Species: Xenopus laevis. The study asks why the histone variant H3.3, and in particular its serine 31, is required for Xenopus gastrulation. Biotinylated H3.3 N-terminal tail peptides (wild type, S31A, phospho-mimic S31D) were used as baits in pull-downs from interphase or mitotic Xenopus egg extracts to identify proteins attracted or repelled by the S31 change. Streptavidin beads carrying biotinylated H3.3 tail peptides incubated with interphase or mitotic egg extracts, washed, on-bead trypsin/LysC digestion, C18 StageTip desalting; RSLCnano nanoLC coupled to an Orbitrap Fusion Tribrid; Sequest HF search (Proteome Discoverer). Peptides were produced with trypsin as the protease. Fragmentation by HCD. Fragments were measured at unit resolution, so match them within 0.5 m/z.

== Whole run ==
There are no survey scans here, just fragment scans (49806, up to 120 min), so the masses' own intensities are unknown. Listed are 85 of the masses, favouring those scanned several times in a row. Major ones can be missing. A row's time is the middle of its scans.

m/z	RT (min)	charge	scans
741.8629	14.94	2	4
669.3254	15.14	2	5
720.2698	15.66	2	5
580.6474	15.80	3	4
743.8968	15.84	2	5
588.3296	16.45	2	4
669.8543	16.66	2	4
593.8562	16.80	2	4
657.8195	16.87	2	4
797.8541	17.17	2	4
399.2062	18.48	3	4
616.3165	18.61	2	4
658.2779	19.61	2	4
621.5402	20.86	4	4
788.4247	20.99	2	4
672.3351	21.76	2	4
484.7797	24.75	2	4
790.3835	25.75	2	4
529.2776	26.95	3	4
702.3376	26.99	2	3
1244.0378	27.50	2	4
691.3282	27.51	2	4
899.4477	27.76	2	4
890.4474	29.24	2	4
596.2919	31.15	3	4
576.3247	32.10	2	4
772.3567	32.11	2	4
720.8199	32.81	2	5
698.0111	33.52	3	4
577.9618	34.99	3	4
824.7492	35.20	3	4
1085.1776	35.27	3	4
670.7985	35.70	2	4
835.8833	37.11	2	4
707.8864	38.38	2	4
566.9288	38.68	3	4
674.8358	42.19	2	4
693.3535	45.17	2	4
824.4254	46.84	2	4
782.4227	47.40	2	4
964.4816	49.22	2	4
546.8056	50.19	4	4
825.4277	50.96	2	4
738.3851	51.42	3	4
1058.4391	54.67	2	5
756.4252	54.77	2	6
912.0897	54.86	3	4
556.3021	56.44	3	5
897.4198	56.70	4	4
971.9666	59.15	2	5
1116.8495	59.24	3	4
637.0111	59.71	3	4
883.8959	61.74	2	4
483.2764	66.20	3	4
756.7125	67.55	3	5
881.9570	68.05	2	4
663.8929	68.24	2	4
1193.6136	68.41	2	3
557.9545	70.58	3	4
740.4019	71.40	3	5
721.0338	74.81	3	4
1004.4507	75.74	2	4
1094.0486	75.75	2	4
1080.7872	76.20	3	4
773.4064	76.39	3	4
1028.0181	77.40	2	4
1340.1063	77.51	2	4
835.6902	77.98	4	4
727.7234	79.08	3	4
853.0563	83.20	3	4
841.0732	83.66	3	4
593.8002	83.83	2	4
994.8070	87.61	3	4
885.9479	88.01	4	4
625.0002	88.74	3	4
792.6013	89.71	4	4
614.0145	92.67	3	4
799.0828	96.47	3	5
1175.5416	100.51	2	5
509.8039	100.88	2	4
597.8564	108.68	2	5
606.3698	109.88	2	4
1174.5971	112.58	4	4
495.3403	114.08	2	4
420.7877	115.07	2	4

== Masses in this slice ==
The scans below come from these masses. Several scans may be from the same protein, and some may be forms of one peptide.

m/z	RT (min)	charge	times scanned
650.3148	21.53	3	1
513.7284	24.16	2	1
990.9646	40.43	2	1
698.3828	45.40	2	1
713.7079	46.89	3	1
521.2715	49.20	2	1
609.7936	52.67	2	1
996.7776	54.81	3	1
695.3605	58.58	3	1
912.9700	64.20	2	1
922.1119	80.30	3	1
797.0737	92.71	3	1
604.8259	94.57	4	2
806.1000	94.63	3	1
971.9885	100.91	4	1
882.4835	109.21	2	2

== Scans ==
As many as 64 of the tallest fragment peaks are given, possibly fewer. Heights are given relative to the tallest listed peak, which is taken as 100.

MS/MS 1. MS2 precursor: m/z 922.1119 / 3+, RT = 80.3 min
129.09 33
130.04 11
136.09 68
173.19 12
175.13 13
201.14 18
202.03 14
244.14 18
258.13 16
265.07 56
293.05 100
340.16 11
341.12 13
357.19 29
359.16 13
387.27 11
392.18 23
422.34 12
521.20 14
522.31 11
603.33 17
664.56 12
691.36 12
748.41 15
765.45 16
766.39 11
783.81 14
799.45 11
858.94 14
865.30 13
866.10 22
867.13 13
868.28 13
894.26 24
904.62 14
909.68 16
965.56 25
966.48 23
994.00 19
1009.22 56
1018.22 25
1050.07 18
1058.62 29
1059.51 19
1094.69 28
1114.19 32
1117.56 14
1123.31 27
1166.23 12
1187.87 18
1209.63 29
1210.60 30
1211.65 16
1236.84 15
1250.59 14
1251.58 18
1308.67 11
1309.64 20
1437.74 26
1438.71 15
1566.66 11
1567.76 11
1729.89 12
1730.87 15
Fragment ions: immonium Y (136.09); y1 (175.13); y4^2+ (258.13); a2 (265.07); b2 (293.05); y3 (387.27); b3 (392.18); b4 (521.20); b11^2+ (664.56); b6 (748.41); y6 (765.45); y13^2+ (783.81); y14^2+ (865.30); y8 (965.56); y17^2+ (1009.22); y18^2+ (1058.62); y9 (1094.69); y10 (1209.63); y21^2+ (1236.84); y11 (1308.67); b11-H2O (1309.64); y12 (1437.74); y12 iso1 (1438.71); y13 (1566.66); y13 iso1 (1567.76); y14 (1729.89); y14 iso1 (1730.87)
Candidate peptides:
1. YEVEQVSSIYEEVDEAEYSKLVR (prob. 99%)

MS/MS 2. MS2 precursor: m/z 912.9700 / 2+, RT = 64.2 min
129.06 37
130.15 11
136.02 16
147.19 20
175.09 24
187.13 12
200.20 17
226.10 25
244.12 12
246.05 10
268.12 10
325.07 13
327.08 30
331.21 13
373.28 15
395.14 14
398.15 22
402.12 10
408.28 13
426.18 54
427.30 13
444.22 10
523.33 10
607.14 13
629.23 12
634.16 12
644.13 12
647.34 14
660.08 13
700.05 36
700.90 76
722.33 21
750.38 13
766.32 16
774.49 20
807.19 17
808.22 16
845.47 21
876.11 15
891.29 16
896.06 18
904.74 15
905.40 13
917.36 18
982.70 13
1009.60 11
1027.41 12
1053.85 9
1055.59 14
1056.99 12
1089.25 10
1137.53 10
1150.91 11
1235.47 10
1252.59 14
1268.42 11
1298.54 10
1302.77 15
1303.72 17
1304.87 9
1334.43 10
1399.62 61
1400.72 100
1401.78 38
Fragment ions: y1-H2O (129.06); y1 (147.19); b3 (327.08); y3 (373.28); a4 (398.15); b4-H2O (408.28); b4 (426.18); b4 iso1 (427.30); b5 (523.33); y5 (634.16); y12^2+ (700.05); y12 (1399.62)
Candidate peptides:
1. TPQVPPAQQMLNFPEK (prob. 90%)

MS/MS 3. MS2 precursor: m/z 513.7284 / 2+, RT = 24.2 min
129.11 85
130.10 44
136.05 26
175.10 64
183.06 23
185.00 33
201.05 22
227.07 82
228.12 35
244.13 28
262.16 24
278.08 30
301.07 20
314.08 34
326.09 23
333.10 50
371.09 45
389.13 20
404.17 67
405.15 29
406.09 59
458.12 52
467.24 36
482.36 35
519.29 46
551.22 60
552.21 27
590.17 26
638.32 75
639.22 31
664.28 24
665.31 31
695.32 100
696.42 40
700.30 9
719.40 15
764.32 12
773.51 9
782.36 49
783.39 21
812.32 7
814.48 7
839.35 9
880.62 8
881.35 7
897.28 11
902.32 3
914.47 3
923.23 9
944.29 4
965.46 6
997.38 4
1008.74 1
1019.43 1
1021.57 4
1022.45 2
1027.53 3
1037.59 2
Fragment ions: y1 (175.10); b2-H2O (227.07); y2-H2O (244.13); y2 (262.16); b3-H2O (314.08); y3 (333.10); b4-H2O (371.09); b4 (389.13); y4 (404.17); b5-H2O (458.12); y5 (551.22); y5 iso1 (552.21); y6 (638.32); y6 iso1 (639.22); y7 (695.32); y7 iso1 (696.42); y8-H2O (764.32); y8 (782.36); y8 iso1 (783.39); y9 (897.28)
Candidate peptides:
1. [Acetyl]-SDSGSFAASR (prob. 99%)

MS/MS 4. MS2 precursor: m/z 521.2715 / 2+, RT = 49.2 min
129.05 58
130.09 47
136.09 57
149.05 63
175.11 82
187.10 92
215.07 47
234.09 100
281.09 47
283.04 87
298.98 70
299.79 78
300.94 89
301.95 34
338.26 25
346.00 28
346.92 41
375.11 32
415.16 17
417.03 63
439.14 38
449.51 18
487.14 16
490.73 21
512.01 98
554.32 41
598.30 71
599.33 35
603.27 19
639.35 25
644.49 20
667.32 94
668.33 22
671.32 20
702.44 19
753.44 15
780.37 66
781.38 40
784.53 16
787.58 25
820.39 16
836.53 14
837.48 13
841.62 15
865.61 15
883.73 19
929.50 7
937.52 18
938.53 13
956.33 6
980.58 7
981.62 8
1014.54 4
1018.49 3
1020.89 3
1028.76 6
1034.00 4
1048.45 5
Fragment ions: immonium Y (136.09); y1 (175.11); a2 (234.09); y2 (338.26); b3 (375.11); y3 (439.14); precursor-H2O^2+ (512.01); y4 (554.32); b5 (603.27); y5 (667.32); y5 iso1 (668.33); y6 (780.37); y6 iso1 (781.38)
Candidate peptides:
1. NFIIDTYR (prob. 95%)

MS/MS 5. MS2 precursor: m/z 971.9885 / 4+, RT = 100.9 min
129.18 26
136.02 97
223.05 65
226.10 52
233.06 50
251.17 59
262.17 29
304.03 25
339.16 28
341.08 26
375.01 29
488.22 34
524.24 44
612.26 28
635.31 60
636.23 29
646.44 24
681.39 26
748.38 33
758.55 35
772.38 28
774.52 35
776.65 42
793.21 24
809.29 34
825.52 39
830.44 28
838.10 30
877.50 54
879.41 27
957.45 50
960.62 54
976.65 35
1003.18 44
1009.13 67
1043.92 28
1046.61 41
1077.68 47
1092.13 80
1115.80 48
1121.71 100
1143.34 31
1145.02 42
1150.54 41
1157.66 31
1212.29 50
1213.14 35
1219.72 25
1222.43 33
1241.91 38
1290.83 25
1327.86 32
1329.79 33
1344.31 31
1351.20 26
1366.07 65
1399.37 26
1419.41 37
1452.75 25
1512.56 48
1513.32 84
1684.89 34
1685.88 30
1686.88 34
Fragment ions: immonium Y (136.02); a2 (223.05); b2 (251.17); y2 (262.17); y6^2+ (375.01); y4 (488.22); b5 (524.24); y5 (635.31); y5 iso1 (636.23); y6 (748.38); b23-H2O^3+ or b23-NH3^3+ (830.44); y7 (877.50); b29^3+ or y28^3+ (1046.61); y9 (1077.68); y31^3+ (1150.54); y33^3+ (1212.29); y27^2+ (1512.56); y15 (1684.89); y15 iso1 (1685.88)
Candidate peptides:
1. YSADSPQLPQDLKGETFSHVFGTNTSSLELFLLSR (prob. 90%)

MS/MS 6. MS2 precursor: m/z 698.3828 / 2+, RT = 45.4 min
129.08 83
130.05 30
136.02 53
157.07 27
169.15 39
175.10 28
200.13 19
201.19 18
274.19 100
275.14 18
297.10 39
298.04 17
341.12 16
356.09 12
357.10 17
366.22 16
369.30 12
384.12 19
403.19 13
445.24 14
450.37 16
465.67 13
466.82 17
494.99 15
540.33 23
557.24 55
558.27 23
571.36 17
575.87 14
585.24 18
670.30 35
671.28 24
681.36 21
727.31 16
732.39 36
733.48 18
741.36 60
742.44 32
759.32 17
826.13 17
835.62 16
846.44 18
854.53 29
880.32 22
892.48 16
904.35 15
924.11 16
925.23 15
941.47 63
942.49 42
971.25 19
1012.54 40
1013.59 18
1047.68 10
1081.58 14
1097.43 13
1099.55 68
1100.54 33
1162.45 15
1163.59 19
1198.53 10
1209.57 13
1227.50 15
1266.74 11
Fragment ions: y1-H2O (157.07); b2 (169.15); y1 (175.10); y2 (274.19); b3 (297.10); a4 (356.09); b4-H2O (366.22); b4 (384.12); y5 (557.24); y5 iso1 (558.27); y6 (670.30); y7 (741.36); y7 iso1 (742.44); y8 (854.53); y9 (941.47); y9 iso1 (942.49); y10 (1012.54); y10 iso1 (1013.59); y11-H2O (1081.58); y11 (1099.55); y11 iso1 (1100.54); y12-H2O (1209.57); y12 (1227.50)
Candidate peptides:
1. PAQSASLALPADVR (prob. 99%)

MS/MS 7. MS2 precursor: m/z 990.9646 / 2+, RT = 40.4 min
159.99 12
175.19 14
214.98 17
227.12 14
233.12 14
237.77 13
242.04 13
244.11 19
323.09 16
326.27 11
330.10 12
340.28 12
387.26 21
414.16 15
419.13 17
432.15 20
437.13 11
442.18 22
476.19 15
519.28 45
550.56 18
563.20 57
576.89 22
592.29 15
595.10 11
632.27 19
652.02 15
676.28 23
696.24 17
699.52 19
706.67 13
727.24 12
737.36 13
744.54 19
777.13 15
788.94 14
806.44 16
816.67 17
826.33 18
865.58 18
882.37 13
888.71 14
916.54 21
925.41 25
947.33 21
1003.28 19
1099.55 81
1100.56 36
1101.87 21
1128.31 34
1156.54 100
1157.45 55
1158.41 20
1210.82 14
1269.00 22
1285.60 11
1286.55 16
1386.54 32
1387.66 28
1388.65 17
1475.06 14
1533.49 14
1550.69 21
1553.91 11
Fragment ions: b2-H2O (214.98); b2 (233.12); b5-H2O (414.16); b5 (432.15); y4 (476.19); y5 (563.20); b6 (595.10); y6 (676.28); b7 (696.24); b9 (882.37); y18^2+ (925.41); y10 (1099.55); y10 iso1 (1100.56); y11 (1156.54); y11 iso1 (1157.45); y12 (1285.60); y13 (1386.54); y13 iso1 (1387.66)
Candidate peptides:
1. MTAGAYTEGPPQTLSAEEK (prob. 99%)

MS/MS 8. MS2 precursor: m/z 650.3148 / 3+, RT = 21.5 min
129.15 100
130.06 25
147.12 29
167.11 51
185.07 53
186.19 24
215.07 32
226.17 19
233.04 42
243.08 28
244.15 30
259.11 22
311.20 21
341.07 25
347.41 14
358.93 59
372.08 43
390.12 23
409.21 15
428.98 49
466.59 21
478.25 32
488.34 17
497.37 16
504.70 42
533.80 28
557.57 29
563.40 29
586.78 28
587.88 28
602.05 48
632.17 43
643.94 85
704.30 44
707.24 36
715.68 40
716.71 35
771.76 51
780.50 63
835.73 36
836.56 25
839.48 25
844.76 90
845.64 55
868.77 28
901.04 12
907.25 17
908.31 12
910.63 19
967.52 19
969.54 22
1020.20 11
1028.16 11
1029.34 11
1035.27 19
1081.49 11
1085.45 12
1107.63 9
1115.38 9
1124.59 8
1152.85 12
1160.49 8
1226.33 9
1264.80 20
Fragment ions: y1-H2O (129.15); y1 (147.12); a2 (233.04); b2-H2O (243.08); y3 or b3 (390.12); b15^3+ (563.40); y7 (704.30); y13^2+ (715.68); y14^2+ or b14^2+ (780.50); b15^2+ or y15^2+ (844.76); y16^2+ (910.63)
Candidate peptides:
1. EMEEEAERLKGLSGQDK (prob. 99%)

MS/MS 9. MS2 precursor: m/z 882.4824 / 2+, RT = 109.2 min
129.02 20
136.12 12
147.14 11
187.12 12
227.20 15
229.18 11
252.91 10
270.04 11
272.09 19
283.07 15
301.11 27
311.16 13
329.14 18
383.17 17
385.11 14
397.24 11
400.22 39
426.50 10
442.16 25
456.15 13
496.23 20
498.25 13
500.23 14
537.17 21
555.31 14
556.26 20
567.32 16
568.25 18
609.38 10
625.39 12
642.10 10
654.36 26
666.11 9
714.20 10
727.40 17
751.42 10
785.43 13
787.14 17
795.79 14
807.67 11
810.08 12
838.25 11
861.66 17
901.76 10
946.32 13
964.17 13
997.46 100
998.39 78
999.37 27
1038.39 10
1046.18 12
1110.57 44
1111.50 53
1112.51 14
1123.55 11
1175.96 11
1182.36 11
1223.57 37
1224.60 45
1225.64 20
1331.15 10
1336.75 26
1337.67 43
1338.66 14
Fragment ions: a2 or y1-H2O (129.02); y1 (147.14); b3 (272.09); a4 (301.11); b4-H2O (311.16); b4 (329.14); a5 (400.22); y5 (567.32); b7 (654.36); y7 (785.43); y9 (997.46); y9 iso1 (998.39); y10 (1110.57); y11 (1223.57); y12 (1336.75)
Candidate peptides:
1. VGDGVLLLPDAFSFSVK (prob. 99%)

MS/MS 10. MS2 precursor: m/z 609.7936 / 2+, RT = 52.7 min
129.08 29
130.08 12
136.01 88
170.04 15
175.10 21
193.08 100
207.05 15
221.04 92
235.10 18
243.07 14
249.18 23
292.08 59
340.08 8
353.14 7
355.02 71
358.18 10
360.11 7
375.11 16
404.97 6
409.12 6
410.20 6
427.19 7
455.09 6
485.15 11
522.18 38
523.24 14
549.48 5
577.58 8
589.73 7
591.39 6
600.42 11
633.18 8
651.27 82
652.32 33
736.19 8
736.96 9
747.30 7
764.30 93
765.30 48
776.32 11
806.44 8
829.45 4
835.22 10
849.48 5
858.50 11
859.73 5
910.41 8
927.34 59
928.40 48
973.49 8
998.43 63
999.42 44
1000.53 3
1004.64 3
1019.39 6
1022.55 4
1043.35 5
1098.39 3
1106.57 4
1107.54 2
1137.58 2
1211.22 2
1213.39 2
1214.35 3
Fragment ions: immonium Y (136.01); y1 (175.10); a2 (193.08); b2 (221.04); b3 (292.08); y3-NH3 (358.18); y3 (375.11); a4 (427.19); b4 (455.09); y4 (522.18); y4 iso1 (523.24); y5-H2O (633.18); y5 (651.27); y5 iso1 (652.32); y6-NH3 (747.30); y6 (764.30); y6 iso1 (765.30); y7-NH3 (910.41); y7 (927.34); y8 (998.43); y8 iso1 (999.42)
Candidate peptides:
1. GYAYIEFAER (prob. 99%)

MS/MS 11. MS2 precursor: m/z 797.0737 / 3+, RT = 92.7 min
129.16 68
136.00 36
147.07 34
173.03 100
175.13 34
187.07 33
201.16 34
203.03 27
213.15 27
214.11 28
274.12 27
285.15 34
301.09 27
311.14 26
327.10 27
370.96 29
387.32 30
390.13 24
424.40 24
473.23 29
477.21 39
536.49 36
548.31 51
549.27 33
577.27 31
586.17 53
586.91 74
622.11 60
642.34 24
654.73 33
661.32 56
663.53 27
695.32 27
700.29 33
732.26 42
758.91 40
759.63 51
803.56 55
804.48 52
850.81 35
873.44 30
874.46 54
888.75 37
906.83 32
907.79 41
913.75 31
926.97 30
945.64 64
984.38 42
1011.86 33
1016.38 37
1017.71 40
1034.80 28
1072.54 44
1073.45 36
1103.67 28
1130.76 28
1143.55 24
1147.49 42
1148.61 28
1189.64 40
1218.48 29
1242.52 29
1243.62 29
Fragment ions: y1 (147.07); a3 or y3-H2O (301.09); b3-H2O (311.14); y4 (390.13); y11^2+ (473.23); y5 (477.21); y6 (548.31); b11^2+ (586.17); b12^2+ (622.11); y7 (661.32); y8 (732.26); y9 (803.56); y10 (874.46); y11 (945.64); y12 (1016.38); b10 (1072.54); b10 iso1 (1073.45); a11 (1143.55); y13 (1147.49); y13 iso1 (1148.61); y14 (1218.48); b12 (1242.52); b12 iso1 (1243.62)
Candidate peptides:
1. KAENDLSEANVAMAAAAALASAATK (prob. 99%)

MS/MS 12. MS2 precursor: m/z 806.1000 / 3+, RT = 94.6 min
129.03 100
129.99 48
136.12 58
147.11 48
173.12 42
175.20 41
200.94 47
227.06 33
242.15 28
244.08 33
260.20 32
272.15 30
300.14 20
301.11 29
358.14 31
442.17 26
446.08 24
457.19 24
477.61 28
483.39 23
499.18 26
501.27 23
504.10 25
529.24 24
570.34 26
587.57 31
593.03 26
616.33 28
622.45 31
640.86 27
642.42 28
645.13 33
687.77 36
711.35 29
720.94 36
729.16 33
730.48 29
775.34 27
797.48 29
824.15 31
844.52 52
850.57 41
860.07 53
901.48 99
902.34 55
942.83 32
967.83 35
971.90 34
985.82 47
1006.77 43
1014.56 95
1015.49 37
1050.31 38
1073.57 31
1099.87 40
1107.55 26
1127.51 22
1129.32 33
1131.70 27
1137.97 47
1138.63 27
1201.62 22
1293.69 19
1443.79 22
Fragment ions: y1-H2O (129.03); y1 (147.11); a2 (175.20); y2-H2O (242.15); y2 (260.20); b3-H2O (300.14); b3-NH3 (301.11); b4 (446.08); b5-H2O (499.18); y5 or b6 (616.33); b12^2+ (645.13); y6-H2O (711.35); y8 (901.48); y8 iso1 (902.34); y18^2+ (985.82); y9 (1014.56); y9 iso1 (1015.49); y19^2+ (1050.31); y20^2+ (1107.55); y10 (1127.51)
Candidate peptides:
1. TTDKAVDLSKDDLLGDLLQDLK (prob. 99%)

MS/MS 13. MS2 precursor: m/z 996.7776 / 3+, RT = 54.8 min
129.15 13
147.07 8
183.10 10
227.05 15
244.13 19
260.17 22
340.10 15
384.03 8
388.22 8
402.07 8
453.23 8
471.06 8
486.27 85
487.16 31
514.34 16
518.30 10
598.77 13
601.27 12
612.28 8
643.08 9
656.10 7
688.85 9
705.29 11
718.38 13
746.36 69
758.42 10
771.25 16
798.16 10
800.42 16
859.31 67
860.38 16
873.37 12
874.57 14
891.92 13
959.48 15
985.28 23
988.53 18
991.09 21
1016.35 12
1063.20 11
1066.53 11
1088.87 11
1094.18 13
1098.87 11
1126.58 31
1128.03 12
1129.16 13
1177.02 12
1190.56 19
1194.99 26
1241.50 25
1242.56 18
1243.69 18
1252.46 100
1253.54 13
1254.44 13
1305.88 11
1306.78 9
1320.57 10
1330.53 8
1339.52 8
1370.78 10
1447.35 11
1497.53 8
Fragment ions: y1-H2O (129.15); y1 (147.07); y2 (260.17); y4 (486.27); y4 iso1 (487.16); b4 (514.34); y5 or b5 (601.27); b14^2+ (771.25); b7 (859.31); b7 iso1 (860.38); y16^2+ (874.57); y18^2+ (988.53); precursor-H2O^3+ (991.09); b10 (1126.58); b21-H2O^2+ (1128.03); y10 (1190.56); y22^2+ or b22^2+ (1194.99); b11 (1241.50); b11 iso1 (1242.56); b23^2+ (1252.46)
Candidate peptides:
1. [Acetyl]-SERVSEEPGLDKGDGAEECELDDPELK (prob. 99%)

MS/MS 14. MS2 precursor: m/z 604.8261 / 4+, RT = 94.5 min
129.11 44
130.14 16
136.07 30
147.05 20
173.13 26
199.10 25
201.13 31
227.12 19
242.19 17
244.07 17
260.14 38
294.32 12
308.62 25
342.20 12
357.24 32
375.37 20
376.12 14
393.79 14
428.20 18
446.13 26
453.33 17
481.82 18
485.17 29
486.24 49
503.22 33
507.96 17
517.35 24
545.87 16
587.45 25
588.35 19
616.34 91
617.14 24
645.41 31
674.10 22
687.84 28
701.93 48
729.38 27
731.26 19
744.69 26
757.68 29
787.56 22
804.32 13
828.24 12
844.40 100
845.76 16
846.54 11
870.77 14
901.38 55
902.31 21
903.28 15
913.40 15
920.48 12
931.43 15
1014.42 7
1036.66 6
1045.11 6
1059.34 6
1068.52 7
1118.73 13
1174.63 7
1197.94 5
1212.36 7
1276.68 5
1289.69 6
The same neutral mass as scan 12, in a different charge state and at about the same time. Recurring here: scan 12's b4, b12^2+, y1, y2 and y9.
Fragment ions: y1-H2O (129.11); y1 (147.05); y2-H2O (242.19); y2 (260.14); b6^2+ or y5^2+ (308.62); b4-H2O (428.20); b4 (446.13); y4-H2O (485.17); y4-NH3 (486.24); y4 (503.22); y9^2+ (507.96); b5 (517.35); y5 (616.34); y5 iso1 (617.14); b12^2+ (645.41); b13^2+ (701.93); y6 (729.38); b7 (731.26); y7 or b8 (844.40); b9-H2O (913.40); b9 (931.43); y9 (1014.42); b10 (1059.34); b11 (1174.63); b12 (1289.69)
Candidate peptides:
1. TTDKAVDLSKDDLLGDLLQDLK (prob. 99%)

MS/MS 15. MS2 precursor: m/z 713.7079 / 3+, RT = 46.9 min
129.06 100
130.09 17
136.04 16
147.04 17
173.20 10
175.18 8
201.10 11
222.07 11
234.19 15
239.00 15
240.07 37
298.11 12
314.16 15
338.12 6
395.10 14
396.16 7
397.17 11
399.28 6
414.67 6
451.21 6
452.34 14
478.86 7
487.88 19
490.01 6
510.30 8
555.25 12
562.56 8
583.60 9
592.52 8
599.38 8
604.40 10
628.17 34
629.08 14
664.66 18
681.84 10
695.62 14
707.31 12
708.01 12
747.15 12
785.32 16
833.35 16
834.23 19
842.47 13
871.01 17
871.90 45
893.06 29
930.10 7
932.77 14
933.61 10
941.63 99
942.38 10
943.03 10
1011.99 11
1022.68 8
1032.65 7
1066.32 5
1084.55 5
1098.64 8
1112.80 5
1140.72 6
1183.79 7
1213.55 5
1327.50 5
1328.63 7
Fragment ions: y1-H2O (129.06); immonium Y (136.04); y1 (147.04); y2 (234.19); b2-H2O (240.07); b3-NH3 (338.12); y3 (397.17); y4 (510.30); y16^3+ (628.17); y11^2+ (664.66); precursor-H2O^3+ (708.01); y13^2+ (785.32); y14^2+ (842.47); b15^2+ (871.90); y15^2+ (893.06); y16^2+ (941.63); y10 (1213.55); y11 (1327.50)
Candidate peptides:
1. EKPTDLQNFGLRTEIYSK (prob. 99%)

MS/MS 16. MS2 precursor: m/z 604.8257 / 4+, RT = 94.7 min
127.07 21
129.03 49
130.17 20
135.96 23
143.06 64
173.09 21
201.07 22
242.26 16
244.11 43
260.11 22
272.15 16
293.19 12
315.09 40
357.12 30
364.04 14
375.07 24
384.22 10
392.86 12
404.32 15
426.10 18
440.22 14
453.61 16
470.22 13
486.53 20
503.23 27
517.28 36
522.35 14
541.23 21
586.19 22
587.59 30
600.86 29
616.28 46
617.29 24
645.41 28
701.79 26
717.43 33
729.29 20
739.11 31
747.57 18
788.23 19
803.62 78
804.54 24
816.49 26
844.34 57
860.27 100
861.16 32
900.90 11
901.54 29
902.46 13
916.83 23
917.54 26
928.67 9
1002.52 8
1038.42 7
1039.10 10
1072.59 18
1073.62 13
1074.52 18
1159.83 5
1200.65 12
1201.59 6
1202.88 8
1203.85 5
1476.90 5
Same precursor as scan 14 and at about the same time. Shared peaks include that scan's b5, b12^2+, b13^2+, y2, y4 and y6.
Fragment ions: y1-H2O (129.03); y2-H2O (242.26); y2 (260.11); y3-H2O or b7-H2O^2+ (357.12); y3 (375.07); y4 (503.23); b5 (517.28); b11^2+ (587.59); y5 or b6 (616.28); b12^2+ (645.41); b13^2+ (701.79); y6 (729.29); y20^3+ (739.11); y7 or b8 (844.34); y16^2+ or b17^2+ (900.90)
Candidate peptides:
1. TTDKAVDLSKDDLLGDLLQDLK (prob. 99%)

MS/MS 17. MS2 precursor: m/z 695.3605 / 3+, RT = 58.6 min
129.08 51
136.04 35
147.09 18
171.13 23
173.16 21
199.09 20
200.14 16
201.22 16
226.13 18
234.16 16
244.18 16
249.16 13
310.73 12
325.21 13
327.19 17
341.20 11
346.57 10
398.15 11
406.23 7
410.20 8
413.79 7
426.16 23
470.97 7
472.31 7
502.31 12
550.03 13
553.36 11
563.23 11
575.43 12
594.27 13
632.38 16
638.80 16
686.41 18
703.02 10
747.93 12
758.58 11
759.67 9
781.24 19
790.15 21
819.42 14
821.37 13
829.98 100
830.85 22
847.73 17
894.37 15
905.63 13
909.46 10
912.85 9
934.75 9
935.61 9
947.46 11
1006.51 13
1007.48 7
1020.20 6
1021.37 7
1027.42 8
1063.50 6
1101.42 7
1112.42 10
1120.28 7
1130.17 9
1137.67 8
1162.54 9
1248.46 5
Relative to scan 2, the neutral mass is about 259.13 Da heavier. Recurring here: scan 2's b3, b4 and y1. Shifted by that mass, divided by the ion's charge: scan 2's y3 to 632.38 (y5 here), y12^2+ to 829.98 (y14^2+ here).
Fragment ions: y1-H2O (129.08); y1 (147.09); a2 (171.13); b2 (199.09); b3 (327.19); y3 (406.23); b4 (426.16); y5 (632.38); y13^2+ (781.24); b8 (819.42); y14^2+ (829.98); b9 (947.46); y8 (1006.51); y8 iso1 (1007.48); y9 (1137.67)
Candidate peptides:
1. TPQVPPAQQMLNFPEKMK (prob. 99%)

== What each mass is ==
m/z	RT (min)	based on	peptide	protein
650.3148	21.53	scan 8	EMEEEAERLKGLSGQDK	Pabpn1l-a (or a close relative)
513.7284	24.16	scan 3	[Acetyl]-SDSGSFAASR	pola1
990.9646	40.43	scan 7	MTAGAYTEGPPQTLSAEEK	a variant or close relative of Pabpn1l-a
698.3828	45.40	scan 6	PAQSASLALPADVR	a variant or close relative of dnmt1
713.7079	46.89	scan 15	EKPTDLQNFGLRTEIYSK	smarcc1.L
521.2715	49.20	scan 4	NFIIDTYR	smarcc1.L
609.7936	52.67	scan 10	GYAYIEFAER	Pabpn1l-a (or a close relative)
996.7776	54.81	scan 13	[Acetyl]-SERVSEEPGLDKGDGAEECELDDPELK	Pabpn1l-a
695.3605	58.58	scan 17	TPQVPPAQQMLNFPEKMK	smarcc1.L
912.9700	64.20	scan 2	TPQVPPAQQMLNFPEK	smarcc1.L
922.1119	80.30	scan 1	YEVEQVSSIYEEVDEAEYSKLVR	pola1
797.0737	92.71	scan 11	KAENDLSEANVAMAAAAALASAATK	smarcc1.L
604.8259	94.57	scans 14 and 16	TTDKAVDLSKDDLLGDLLQDLK	pola1
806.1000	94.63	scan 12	TTDKAVDLSKDDLLGDLLQDLK	pola1
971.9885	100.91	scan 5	YSADSPQLPQDLKGETFSHVFGTNTSSLELFLLSR	pola1
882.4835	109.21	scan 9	VGDGVLLLPDAFSFSVK	a variant or close relative of dnmt1

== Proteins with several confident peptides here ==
- Scans 1, 3, 5, 12, 14 and 16: 4 peptides of DNA polymerase alpha catalytic subunit (pola1, Q9DE46). These scans cover residues 2-11, 40-62, 135-156 and 457-491 of its 1458 residues.
- Scans 2, 4, 11, 15 and 17: 5 peptides of SWI/SNF related, matrix associated, actin dependent regulator of chromatin, subfamily c, member 1 L homeolog (smarcc1.L, Q7ZY22). These scans cover residues 591-598, 672-707 and 954-978 of its 1226 residues.
- Scans 6 and 9: 2 peptides of DNA (cytosine-5)-methyltransferase (dnmt1, Q6GQH0) or of its close relatives.
- Scans 7, 8, 10 and 13: 4 peptides of Embryonic polyadenylate-binding protein 2-A (Pabpn1l-a, Q804A5) or of its close relatives.